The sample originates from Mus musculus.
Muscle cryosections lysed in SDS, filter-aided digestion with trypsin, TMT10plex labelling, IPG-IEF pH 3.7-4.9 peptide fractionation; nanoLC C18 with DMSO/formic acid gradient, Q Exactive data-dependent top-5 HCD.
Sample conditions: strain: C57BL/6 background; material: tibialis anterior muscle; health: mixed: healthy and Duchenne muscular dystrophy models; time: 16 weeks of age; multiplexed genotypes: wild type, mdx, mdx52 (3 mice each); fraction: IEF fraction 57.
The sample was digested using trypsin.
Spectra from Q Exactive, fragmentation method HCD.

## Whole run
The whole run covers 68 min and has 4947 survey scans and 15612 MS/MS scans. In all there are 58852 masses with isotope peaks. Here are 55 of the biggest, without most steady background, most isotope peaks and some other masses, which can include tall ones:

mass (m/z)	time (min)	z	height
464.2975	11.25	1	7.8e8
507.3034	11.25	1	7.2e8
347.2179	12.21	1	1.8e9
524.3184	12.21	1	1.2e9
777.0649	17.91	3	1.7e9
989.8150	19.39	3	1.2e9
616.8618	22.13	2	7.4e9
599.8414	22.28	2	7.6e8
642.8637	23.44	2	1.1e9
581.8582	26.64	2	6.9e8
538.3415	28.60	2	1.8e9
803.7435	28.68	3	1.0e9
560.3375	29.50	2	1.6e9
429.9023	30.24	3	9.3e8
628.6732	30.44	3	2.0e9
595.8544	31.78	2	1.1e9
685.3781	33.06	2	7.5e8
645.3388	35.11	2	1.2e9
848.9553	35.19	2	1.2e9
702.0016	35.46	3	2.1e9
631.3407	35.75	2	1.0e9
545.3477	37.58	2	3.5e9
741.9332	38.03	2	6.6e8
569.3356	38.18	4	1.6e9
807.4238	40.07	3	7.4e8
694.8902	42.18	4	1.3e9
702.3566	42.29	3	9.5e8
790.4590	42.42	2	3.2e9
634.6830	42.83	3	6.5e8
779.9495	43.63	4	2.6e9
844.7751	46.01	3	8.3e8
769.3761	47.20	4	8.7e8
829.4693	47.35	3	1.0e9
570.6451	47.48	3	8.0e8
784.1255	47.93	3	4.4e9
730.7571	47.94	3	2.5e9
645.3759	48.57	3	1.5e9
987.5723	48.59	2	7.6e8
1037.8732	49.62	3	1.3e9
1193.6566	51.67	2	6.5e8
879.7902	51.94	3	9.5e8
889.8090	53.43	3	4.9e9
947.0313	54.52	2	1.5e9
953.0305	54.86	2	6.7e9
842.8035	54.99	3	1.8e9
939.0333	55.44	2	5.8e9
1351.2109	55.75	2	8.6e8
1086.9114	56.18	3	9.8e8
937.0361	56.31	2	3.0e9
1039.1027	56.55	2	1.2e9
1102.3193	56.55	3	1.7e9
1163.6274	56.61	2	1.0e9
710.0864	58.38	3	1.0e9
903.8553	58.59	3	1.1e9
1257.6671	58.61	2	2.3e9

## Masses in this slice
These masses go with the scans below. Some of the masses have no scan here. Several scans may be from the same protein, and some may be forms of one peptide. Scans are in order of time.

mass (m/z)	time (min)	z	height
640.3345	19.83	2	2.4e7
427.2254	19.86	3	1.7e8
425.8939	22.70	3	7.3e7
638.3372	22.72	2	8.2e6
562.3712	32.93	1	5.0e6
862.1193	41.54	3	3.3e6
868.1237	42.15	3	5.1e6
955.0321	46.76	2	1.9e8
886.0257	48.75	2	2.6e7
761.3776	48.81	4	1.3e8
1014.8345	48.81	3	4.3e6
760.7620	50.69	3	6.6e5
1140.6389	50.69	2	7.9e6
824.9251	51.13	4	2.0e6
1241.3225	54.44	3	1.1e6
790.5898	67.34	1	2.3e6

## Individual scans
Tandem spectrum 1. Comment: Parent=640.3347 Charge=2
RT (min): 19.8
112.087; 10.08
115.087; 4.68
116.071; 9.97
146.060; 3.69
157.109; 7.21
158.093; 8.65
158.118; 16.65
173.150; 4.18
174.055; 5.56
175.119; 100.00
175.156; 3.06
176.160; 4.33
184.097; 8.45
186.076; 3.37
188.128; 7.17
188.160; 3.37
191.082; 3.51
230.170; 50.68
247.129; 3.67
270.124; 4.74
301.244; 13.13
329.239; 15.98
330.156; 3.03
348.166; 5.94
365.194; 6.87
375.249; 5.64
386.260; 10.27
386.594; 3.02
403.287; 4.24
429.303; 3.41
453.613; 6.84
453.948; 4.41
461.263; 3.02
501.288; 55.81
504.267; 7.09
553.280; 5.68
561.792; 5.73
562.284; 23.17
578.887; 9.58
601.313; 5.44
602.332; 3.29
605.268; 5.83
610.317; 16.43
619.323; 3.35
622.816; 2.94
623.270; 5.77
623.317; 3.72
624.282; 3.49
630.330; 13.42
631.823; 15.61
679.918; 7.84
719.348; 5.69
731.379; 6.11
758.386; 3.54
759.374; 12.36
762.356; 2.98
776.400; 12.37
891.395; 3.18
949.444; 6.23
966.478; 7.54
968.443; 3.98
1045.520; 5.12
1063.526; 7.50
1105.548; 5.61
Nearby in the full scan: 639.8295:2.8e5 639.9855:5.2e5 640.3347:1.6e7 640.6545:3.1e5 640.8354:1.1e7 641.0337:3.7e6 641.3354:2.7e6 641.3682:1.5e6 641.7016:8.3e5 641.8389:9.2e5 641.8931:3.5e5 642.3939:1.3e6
Annotation:
* 112.087 = immonium R-NH3
* 157.109 = y1-H2O
* 158.093 = y1-NH3
* 175.119 = y1
* 230.170 = intact tag
* 301.244 = a1
* 329.239 = b1
* 386.260 = b2
* 501.288 = b3
* 504.267 = y3-NH3
* 553.280 = b7²⁺
* 602.332 = a4
* 605.268 = int EEW[+3.9949]R
* 630.330 = b4
* 631.823 = p-NH3²⁺
* 731.379 = a5
* 759.374 = b5
* 762.356 = y5-NH3
* 949.444 = b6
* 1105.548 = b7
Assignment: [+229.1629]-VGDEEW[+3.9949]RR [probable]

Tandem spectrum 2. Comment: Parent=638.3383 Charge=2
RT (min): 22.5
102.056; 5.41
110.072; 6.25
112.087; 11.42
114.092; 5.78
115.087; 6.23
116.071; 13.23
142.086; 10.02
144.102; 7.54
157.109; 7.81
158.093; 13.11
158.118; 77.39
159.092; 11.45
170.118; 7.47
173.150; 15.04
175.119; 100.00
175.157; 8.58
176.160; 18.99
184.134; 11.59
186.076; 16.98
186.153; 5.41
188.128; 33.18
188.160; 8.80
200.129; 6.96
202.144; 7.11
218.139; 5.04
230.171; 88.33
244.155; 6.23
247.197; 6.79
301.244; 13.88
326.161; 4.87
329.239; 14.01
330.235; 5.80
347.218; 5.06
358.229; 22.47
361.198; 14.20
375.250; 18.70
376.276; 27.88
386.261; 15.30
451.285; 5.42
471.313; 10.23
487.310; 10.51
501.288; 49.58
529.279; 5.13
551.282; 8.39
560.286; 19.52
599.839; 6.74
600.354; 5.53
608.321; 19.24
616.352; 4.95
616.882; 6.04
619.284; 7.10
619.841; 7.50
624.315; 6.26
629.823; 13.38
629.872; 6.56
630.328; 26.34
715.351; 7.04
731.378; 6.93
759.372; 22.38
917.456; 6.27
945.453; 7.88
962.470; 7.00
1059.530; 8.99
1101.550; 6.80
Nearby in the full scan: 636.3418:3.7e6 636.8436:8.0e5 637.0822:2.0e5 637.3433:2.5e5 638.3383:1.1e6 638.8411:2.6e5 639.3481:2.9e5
Compared with scan 1, this peptide measures about 3.99 Da lighter. Recurring here: scan 1's b1, b2, b3, b4, b5 and y1. Shifted by that mass, divided by the ion's charge: that scan's b6 to 945.453, b7 to 1101.550, b7²⁺ to 551.282.
Annotation:
* 102.056 = immonium E
* 112.087 = immonium R-NH3
* 157.109 = y1-H2O
* 158.093 = y1-NH3
* 159.092 = immonium W
* 175.119 = y1
* 230.171 = intact tag
* 301.244 = a1
* 329.239 = b1
* 386.261 = b2
* 501.288 = b3
* 551.282 = b7²⁺
* 629.823 = p-NH3²⁺
* 630.328 = b4
* 731.378 = a5
* 759.372 = b5
* 917.456 = a6
* 945.453 = b6
* 1101.550 = b7
Assignment: [+229.1629]-VGDEEWRR [secure]

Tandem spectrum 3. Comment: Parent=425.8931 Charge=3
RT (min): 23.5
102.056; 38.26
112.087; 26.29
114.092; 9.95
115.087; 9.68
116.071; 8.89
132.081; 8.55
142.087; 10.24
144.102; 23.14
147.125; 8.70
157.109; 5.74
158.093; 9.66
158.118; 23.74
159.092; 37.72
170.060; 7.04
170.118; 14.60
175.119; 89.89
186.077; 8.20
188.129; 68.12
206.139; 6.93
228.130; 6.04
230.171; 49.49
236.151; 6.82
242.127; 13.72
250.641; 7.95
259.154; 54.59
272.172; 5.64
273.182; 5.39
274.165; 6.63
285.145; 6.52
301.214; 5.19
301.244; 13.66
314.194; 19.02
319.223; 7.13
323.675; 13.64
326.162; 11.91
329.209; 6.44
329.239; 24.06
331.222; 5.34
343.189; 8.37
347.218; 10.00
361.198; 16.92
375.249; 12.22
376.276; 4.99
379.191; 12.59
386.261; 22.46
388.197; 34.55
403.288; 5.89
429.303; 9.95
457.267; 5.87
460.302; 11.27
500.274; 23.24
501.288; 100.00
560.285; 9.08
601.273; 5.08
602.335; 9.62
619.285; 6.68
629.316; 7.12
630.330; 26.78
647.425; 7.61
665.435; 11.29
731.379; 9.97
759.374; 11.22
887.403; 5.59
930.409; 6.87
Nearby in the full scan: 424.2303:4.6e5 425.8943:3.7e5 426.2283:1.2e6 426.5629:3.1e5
The same neutral mass as scan 2, in a different charge state. The peaks in common include scan 2's b1, b2, b3, b4, b5 and y1.
Annotation:
* 102.056 = immonium E
* 112.087 = immonium R-NH3
* 157.109 = y1-H2O
* 158.093 = y1-NH3
* 159.092 = immonium W
* 175.119 = y1
* 230.171 = intact tag
* 250.641 = y3-NH3²⁺
* 259.154 = y3²⁺
* 301.244 = a1
* 314.194 = y2-NH3
* 323.675 = y4²⁺
* 329.239 = b1
* 331.222 = y2
* 343.189 = int WR
* 379.191 = y5-H2O²⁺
* 386.261 = b2
* 388.197 = y5²⁺
* 500.274 = y3-NH3
* 501.288 = b3
* 601.273 = int EEWR
* 602.335 = a4
* 629.316 = y4-NH3
* 630.330 = b4
* 731.379 = a5
* 759.374 = b5
* 930.409 = y7-NH3
Assignment: [+229.1629]-VGDEEWRR [secure]

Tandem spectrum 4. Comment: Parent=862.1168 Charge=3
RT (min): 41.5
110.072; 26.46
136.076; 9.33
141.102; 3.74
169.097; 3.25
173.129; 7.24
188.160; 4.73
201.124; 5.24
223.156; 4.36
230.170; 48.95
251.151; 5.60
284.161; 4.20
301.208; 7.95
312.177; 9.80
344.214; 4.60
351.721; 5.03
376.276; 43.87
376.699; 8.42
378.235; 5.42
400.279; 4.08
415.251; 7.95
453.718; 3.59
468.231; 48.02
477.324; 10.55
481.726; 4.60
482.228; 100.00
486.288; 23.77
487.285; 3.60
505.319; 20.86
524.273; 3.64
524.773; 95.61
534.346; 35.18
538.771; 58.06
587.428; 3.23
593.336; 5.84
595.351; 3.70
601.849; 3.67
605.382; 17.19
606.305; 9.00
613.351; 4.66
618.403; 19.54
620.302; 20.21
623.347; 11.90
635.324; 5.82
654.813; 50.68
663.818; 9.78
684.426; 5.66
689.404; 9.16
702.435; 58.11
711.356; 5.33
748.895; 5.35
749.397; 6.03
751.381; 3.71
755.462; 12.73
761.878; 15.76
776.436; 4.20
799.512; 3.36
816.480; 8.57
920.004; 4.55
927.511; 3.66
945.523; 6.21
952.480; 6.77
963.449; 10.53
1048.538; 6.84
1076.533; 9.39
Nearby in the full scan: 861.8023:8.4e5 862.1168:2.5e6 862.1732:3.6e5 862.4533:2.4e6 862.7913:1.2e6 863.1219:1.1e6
Annotation:
* 110.072 = immonium H
* 136.076 = immonium Y
* 141.102 = int PA-CO
* 169.097 = int PA
* 173.129 = int SL-CO
* 201.124 = int SL
* 230.170 = intact tag
* 312.177 = b4²⁺
* 344.214 = b1
* 351.721 = y5²⁺
* 376.276 = y1
* 376.699 = b5²⁺
* 415.251 = b2
* 453.718 = b7²⁺
* 477.324 = y2
* 482.228 = b8²⁺
* 486.288 = b3
* 534.346 = y3
* 538.771 = b9²⁺
* 595.351 = a4
* 605.382 = y4
* 620.302 = b10²⁺
* 623.347 = b4
* 654.813 = b11-H2O²⁺
* 663.818 = b11²⁺
* 684.426 = y5-H2O
* 702.435 = y5
* 711.356 = b12-H2O²⁺
* 761.878 = b13-H2O²⁺
* 816.480 = y6
* 927.511 = y7-H2O
* 945.523 = y7
* 963.449 = b8
* 1048.538 = a9
* 1076.533 = b9
Assignment: [+229.1629]-NAAHED[-18.0106]GGIYSLTVENPAGTK[+229.1629] [probable]

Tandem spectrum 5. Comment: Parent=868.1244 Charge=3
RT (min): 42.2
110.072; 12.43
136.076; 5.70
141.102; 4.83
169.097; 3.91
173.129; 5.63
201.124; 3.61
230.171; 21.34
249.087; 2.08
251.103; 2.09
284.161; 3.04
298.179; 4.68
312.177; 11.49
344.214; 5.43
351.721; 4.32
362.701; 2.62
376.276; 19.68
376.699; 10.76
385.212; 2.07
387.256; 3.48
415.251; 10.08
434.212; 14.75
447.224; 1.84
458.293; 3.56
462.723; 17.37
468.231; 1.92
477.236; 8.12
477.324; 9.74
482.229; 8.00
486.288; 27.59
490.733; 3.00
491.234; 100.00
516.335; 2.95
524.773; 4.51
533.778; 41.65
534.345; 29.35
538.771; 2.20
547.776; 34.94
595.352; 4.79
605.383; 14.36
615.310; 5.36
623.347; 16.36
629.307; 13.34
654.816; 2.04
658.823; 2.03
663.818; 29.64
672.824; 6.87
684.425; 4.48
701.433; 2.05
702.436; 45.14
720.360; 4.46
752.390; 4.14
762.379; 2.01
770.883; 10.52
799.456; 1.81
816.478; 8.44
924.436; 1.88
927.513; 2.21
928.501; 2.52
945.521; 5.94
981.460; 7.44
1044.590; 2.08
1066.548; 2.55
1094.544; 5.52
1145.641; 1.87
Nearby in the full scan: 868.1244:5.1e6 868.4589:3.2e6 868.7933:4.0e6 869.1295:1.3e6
Compared with scan 4, this peptide measures about 18.02 Da heavier. Recurring here: scan 4's y1, y2, y3, y4, y5, y5²⁺, y6 and y7. Moved by the same mass, divided by the ion's charge: that scan's b7²⁺ to 462.723, b8 to 981.460, b8²⁺ to 491.234, b9 to 1094.544, b9²⁺ to 547.776.
Annotation:
* 110.072 = immonium H
* 136.076 = immonium Y
* 141.102 = int PA-CO
* 169.097 = int PA
* 173.129 = int SL-CO
* 201.124 = int SL
* 230.171 = intact tag
* 251.103 = int YS
* 312.177 = b4²⁺
* 344.214 = b1
* 351.721 = y5²⁺
* 376.276 = y1
* 376.699 = b5²⁺
* 387.256 = a2
* 415.251 = b2
* 434.212 = b6²⁺
* 458.293 = a3
* 462.723 = b7²⁺
* 477.324 = y2
* 482.229 = b8-H2O²⁺
* 486.288 = b3
* 491.234 = b8²⁺
* 516.335 = y3-H2O
* 534.345 = y3
* 538.771 = b9-H2O²⁺
* 547.776 = b9²⁺
* 595.352 = a4
* 605.383 = y4
* 623.347 = b4
* 629.307 = b10²⁺
* 663.818 = b11-H2O²⁺
* 672.824 = b11²⁺
* 684.425 = y5-H2O
* 702.436 = y5
* 720.360 = b12-H2O²⁺
* 752.390 = b5
* 770.883 = b13-H2O²⁺
* 799.456 = y6-NH3
* 816.478 = y6
* 924.436 = b7
* 927.513 = y7-H2O
* 928.501 = y7-NH3
* 945.521 = y7
* 981.460 = b8
* 1044.590 = y8
* 1066.548 = a9
* 1094.544 = b9
* 1145.641 = y9
Assignment: [+229.1629]-NAAHEDGGIYSLTVENPAGTK[+229.1629] [secure]

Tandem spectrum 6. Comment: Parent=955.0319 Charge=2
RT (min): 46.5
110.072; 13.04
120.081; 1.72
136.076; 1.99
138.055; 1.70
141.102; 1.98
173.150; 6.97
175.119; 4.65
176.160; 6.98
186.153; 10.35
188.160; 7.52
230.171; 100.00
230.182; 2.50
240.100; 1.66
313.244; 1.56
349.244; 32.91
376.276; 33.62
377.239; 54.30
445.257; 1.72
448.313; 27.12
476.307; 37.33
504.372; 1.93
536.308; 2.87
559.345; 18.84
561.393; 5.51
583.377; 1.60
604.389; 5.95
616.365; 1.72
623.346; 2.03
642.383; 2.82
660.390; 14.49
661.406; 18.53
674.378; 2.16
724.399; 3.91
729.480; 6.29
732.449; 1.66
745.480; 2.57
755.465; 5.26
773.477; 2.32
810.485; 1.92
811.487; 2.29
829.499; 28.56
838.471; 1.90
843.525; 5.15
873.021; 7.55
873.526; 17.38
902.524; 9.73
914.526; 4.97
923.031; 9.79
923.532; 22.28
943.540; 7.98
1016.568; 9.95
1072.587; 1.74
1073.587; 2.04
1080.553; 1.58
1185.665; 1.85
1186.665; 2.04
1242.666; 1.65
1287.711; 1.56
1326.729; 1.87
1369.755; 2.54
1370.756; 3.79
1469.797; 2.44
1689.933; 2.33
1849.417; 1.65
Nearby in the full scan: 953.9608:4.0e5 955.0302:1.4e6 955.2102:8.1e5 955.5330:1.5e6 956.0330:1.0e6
Annotation:
* 120.081 = immonium F
* 230.171 = intact tag
* 349.244 = a1
* 376.276 = y1
* 377.239 = b1
* 448.313 = a2
* 476.307 = b2
* 559.345 = b3-CH4SO
* 604.389 = y2
* 623.346 = b3
* 660.390 = b4-CH4SO
* 661.406 = y3
* 724.399 = b4
* 732.449 = y4
* 773.477 = b5-CH4SO
* 829.499 = y5
* 902.524 = b6-CH4SO
* 923.031 = p-CH4SO²⁺
* 943.540 = y6
* 1016.568 = b7-CH4SO
* 1072.587 = y7
* 1073.587 = y7 isotope
* 1080.553 = b7
* 1185.665 = y8
* 1186.665 = y8 isotope
* 1369.755 = y10-CH4SO
* 1370.756 = y10-CH4SO isotope
Assignment: [+229.1629]-FVM[+15.9949]TIENPAGK[+100.0160]K[+229.1629] [probable]

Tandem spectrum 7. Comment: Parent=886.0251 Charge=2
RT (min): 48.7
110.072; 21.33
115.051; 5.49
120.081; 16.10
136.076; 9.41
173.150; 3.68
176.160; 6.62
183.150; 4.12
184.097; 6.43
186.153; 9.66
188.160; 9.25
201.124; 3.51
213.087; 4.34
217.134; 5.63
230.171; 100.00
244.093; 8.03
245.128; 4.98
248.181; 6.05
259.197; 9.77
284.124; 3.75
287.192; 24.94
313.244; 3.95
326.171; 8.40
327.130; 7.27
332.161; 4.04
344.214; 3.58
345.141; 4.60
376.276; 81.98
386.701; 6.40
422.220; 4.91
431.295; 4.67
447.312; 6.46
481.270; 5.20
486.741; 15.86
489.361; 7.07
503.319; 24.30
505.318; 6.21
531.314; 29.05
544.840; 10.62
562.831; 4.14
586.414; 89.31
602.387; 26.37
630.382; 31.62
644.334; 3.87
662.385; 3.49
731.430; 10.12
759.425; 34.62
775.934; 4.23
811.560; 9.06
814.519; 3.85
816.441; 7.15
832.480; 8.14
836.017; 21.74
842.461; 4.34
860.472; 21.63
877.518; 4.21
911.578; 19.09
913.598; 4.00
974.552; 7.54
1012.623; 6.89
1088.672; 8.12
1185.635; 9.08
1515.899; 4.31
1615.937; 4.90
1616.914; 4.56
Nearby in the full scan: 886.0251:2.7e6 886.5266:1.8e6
Annotation:
* 120.081 = immonium F
* 217.134 = int PF-CO
* 230.171 = intact tag
* 245.128 = int PF
* 259.197 = a1
* 287.192 = b1
* 326.171 = int PK[+100.0160]
* 376.276 = y1
* 489.361 = y2
* 503.319 = a3
* 531.314 = b3
* 586.414 = y3
* 602.387 = a4
* 630.382 = b4
* 731.430 = a5
* 759.425 = b5
* 814.519 = y4
* 832.480 = a6
* 842.461 = b6-H2O
* 860.472 = b6
* 877.518 = p-NH3²⁺
* 911.578 = y5
* 1012.623 = y6
* 1185.635 = b8
Assignment: [+229.1629]-GPFVETPK[+100.0160]PIK[+229.1629] [probable]

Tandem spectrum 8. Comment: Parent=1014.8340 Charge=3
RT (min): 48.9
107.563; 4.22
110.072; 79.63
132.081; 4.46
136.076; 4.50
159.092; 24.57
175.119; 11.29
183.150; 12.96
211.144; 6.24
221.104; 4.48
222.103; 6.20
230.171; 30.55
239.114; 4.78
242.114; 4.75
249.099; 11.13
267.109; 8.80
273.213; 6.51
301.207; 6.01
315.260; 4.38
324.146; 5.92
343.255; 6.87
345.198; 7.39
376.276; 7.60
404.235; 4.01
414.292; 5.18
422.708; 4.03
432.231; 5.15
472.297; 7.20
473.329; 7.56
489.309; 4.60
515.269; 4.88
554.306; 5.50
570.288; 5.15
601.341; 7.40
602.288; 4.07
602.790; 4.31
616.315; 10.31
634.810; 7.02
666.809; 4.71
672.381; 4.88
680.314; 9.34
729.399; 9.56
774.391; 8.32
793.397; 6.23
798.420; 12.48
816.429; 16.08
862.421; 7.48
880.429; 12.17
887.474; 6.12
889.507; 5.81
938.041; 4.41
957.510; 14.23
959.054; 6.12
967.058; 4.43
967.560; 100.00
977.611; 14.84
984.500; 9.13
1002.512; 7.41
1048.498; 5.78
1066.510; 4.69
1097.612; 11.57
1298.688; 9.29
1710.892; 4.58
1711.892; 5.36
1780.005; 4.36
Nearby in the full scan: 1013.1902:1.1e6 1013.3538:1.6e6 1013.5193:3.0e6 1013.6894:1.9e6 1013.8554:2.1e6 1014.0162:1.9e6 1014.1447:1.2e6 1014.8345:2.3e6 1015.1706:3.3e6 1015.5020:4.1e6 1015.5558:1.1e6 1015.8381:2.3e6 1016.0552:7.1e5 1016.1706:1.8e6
Annotation:
* 110.072 = immonium H
* 136.076 = immonium Y
* 159.092 = immonium W
* 175.119 = y1
* 230.171 = intact tag
* 242.114 = int GSP
* 345.198 = b1
* 404.235 = a2
* 432.231 = b2
* 515.269 = b3-CH4SO
* 554.306 = y4
* 602.288 = b8²⁺
* 602.790 = b8²⁺ isotope
* 616.315 = b4-CH4SO
* 666.809 = b9²⁺
* 680.314 = b4
* 729.399 = b5-CH4SO
* 774.391 = y6
* 793.397 = b5
* 798.420 = y15-H2O²⁺
* 816.429 = b6-CH4SO
* 862.421 = b6-H2O
* 880.429 = b6
* 887.474 = y7
* 1002.512 = b7-CH4SO
* 1048.498 = b7-H2O
* 1066.510 = b7
* 1097.612 = y9
* 1298.688 = y12
* 1710.892 = y16
* 1711.892 = y16 isotope
Assignment: [+229.1629]-DSM[+15.9949]TISWHEPLSDGGSPILGYHIER [secure]

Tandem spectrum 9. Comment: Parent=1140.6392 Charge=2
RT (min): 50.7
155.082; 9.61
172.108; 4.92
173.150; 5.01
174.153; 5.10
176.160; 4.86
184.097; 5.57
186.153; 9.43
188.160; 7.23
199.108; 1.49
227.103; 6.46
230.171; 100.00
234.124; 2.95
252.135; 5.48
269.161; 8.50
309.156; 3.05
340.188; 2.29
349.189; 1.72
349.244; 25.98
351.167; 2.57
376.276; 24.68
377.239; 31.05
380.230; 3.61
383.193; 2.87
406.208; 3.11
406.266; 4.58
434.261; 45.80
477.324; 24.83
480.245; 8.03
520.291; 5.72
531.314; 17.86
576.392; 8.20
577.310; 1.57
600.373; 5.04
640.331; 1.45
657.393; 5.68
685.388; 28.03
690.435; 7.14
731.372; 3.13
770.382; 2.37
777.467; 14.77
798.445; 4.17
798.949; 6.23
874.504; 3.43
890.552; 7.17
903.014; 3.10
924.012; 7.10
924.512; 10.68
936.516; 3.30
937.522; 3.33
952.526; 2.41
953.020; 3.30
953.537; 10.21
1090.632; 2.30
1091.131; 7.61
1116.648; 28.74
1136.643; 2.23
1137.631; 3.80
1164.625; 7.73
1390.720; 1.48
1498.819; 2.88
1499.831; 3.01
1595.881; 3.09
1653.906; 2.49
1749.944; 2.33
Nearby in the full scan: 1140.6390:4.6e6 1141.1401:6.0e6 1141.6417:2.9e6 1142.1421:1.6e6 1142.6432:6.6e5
Annotation:
* 155.082 = int GP
* 199.108 = int PE-CO
* 227.103 = int PE
* 230.171 = intact tag
* 252.135 = int GPP
* 309.156 = int GPPG
* 340.188 = int PEI
* 349.189 = int PPGP
* 349.244 = a1
* 376.276 = y1
* 377.239 = b1
* 383.193 = int PGK[+100.0160]
* 406.208 = int PGPPG
* 406.266 = a2
* 434.261 = b2
* 477.324 = y2
* 480.245 = int PPGK[+100.0160]
* 531.314 = b3
* 576.392 = y3
* 640.331 = int PEISNV
* 657.393 = a5
* 685.388 = b5
* 690.435 = y4
* 777.467 = y5
* 798.445 = y12²⁺
* 798.949 = y12²⁺ isotope
* 890.552 = y6
* 924.012 = y15²⁺
* 924.512 = y15²⁺ isotope
* 936.516 = b8
* 937.522 = b8 isotope
* 952.526 = y16²⁺
* 953.020 = y16²⁺ isotope
* 1116.648 = y8
* 1164.625 = b9
* 1390.720 = b11
* 1595.881 = y12
Assignment: [+229.1629]-FGPPGPPGK[+100.0160]PEISNVTK[+229.1629] [probable]

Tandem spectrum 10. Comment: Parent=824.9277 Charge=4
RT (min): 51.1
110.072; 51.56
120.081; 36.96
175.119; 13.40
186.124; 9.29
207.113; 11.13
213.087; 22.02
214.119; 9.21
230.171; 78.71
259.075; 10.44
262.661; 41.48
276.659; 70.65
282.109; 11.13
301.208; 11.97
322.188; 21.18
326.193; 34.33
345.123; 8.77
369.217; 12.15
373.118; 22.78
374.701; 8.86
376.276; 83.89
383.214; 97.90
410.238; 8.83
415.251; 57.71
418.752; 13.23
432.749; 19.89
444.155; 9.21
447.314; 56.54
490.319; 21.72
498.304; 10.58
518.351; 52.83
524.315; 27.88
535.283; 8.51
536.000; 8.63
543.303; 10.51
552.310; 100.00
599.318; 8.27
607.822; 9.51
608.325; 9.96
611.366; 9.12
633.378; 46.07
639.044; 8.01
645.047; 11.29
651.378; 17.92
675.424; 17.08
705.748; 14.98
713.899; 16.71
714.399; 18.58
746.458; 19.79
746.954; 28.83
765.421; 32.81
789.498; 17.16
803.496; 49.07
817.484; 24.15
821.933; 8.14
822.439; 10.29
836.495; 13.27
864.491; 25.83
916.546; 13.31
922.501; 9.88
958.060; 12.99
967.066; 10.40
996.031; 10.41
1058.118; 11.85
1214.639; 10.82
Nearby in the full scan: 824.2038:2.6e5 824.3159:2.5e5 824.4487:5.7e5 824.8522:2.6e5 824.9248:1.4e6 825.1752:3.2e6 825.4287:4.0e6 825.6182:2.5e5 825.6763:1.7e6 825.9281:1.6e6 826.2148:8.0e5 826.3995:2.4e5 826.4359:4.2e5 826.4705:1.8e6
Annotation:
* 110.072 = immonium H
* 120.081 = immonium F
* 175.119 = y1
* 186.124 = int VN-CO
* 213.087 = int PD
* 214.119 = int VN
* 230.171 = intact tag
* 276.659 = b3²⁺
* 301.208 = b1
* 322.188 = y2
* 326.193 = b4²⁺
* 373.118 = int PDC[+57.0215]
* 374.701 = b5-NH3²⁺
* 383.214 = b5²⁺
* 410.238 = int VNVP
* 415.251 = b2
* 432.749 = b6²⁺
* 444.155 = int PDC[+57.0215]A
* 524.315 = a3
* 535.283 = b3-NH3
* 543.303 = y7²⁺
* 552.310 = b3
* 607.822 = y8²⁺
* 608.325 = y8²⁺ isotope
* 651.378 = b4
* 713.899 = y10²⁺
* 714.399 = y10²⁺ isotope
* 765.421 = b5
* 821.933 = y12²⁺
* 822.439 = y12²⁺ isotope
* 836.495 = a6
* 864.491 = b6
* 1214.639 = y8
Assignment: [+229.1629]-ANHVNVPDC[+57.0215]AFTVTDLVEGGK[+229.1629]YEFR [secure]

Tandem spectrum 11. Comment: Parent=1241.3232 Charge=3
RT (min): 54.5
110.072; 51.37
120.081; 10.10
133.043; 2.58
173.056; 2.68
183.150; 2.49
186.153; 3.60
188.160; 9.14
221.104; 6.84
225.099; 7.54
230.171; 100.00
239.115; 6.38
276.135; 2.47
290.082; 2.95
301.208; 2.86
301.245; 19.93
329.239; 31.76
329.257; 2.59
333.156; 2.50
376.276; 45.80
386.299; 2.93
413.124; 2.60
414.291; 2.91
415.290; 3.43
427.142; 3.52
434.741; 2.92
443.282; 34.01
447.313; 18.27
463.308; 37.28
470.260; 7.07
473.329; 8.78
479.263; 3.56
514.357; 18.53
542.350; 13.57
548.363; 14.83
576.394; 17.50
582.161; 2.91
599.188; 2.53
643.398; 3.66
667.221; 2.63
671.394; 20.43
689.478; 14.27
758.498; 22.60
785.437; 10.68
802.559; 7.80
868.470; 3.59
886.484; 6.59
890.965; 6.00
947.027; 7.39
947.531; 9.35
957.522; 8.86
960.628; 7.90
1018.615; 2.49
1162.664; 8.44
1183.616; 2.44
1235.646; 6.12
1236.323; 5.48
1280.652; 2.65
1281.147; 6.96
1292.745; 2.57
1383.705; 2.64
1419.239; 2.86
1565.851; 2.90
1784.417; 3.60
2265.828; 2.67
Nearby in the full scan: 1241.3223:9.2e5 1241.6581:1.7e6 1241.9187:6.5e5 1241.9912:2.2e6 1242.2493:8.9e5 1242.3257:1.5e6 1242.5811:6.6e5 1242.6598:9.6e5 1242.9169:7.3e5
Annotation:
* 133.043 = immonium C(cam)
* 230.171 = intact tag
* 290.082 = int EC[+57.0215]
* 301.245 = a1
* 329.239 = b1
* 376.276 = y1
* 415.290 = a2
* 443.282 = b2
* 447.313 = y2
* 514.357 = a3
* 542.350 = b3
* 548.363 = y3
* 643.398 = a4
* 671.394 = b4
* 758.498 = y5
* 785.437 = b5
* 868.470 = b6-H2O
* 886.484 = b6
* 957.522 = b7
* 1018.615 = y7
* 1162.664 = y9
* 1235.646 = p-NH3³⁺
* 1280.652 = b21²⁺
* 1281.147 = b21²⁺ isotope
Assignment: [+229.1629]-VNVENTATSTILNINEC[+57.0215]VRSDSGPYPLTAK[+229.1629] [probable]

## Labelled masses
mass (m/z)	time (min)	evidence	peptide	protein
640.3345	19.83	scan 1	[+229.1629]-VGDEEW[+3.9949]RR	Ttn
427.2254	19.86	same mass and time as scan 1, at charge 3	[+229.1629]-VGDEEW[+3.9949]RR	Ttn
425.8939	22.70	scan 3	[+229.1629]-VGDEEWRR	Ttn
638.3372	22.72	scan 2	[+229.1629]-VGDEEWRR	Ttn
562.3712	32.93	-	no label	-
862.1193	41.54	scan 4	[+229.1629]-NAAHED[-18.0106]GGIYSLTVENPAGTK[+229.1629]	Ttn
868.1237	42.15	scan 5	[+229.1629]-NAAHEDGGIYSLTVENPAGTK[+229.1629]	Ttn
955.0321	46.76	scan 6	[+229.1629]-FVM[+15.9949]TIENPAGK[+100.0160]K[+229.1629]	Ttn
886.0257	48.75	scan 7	[+229.1629]-GPFVETPK[+100.0160]PIK[+229.1629]	Ttn
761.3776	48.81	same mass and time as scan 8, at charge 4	[+229.1629]-DSM[+15.9949]TISWHEPLSDGGSPILGYHIER	Ttn
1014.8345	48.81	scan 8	[+229.1629]-DSM[+15.9949]TISWHEPLSDGGSPILGYHIER	Ttn
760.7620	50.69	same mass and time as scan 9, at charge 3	[+229.1629]-FGPPGPPGK[+100.0160]PEISNVTK[+229.1629]	Ttn
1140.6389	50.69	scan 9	[+229.1629]-FGPPGPPGK[+100.0160]PEISNVTK[+229.1629]	Ttn
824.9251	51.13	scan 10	[+229.1629]-ANHVNVPDC[+57.0215]AFTVTDLVEGGK[+229.1629]YEFR	Ttn
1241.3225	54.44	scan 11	[+229.1629]-VNVENTATSTILNINEC[+57.0215]VRSDSGPYPLTAK[+229.1629]	Ttn
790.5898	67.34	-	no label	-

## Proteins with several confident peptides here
- Scans 1, 2, 3, 4, 5, 6, 7, 8, 9, 10 and 11: 8 peptides of Titin (Ttn, A2ASS6). These scans cover residues 18943-18950, 19067-19087, 19181-19191, 22112-22136, 22358-22374, 22634-22645, 22901-22930 and 23062-23086 of its 35213 residues.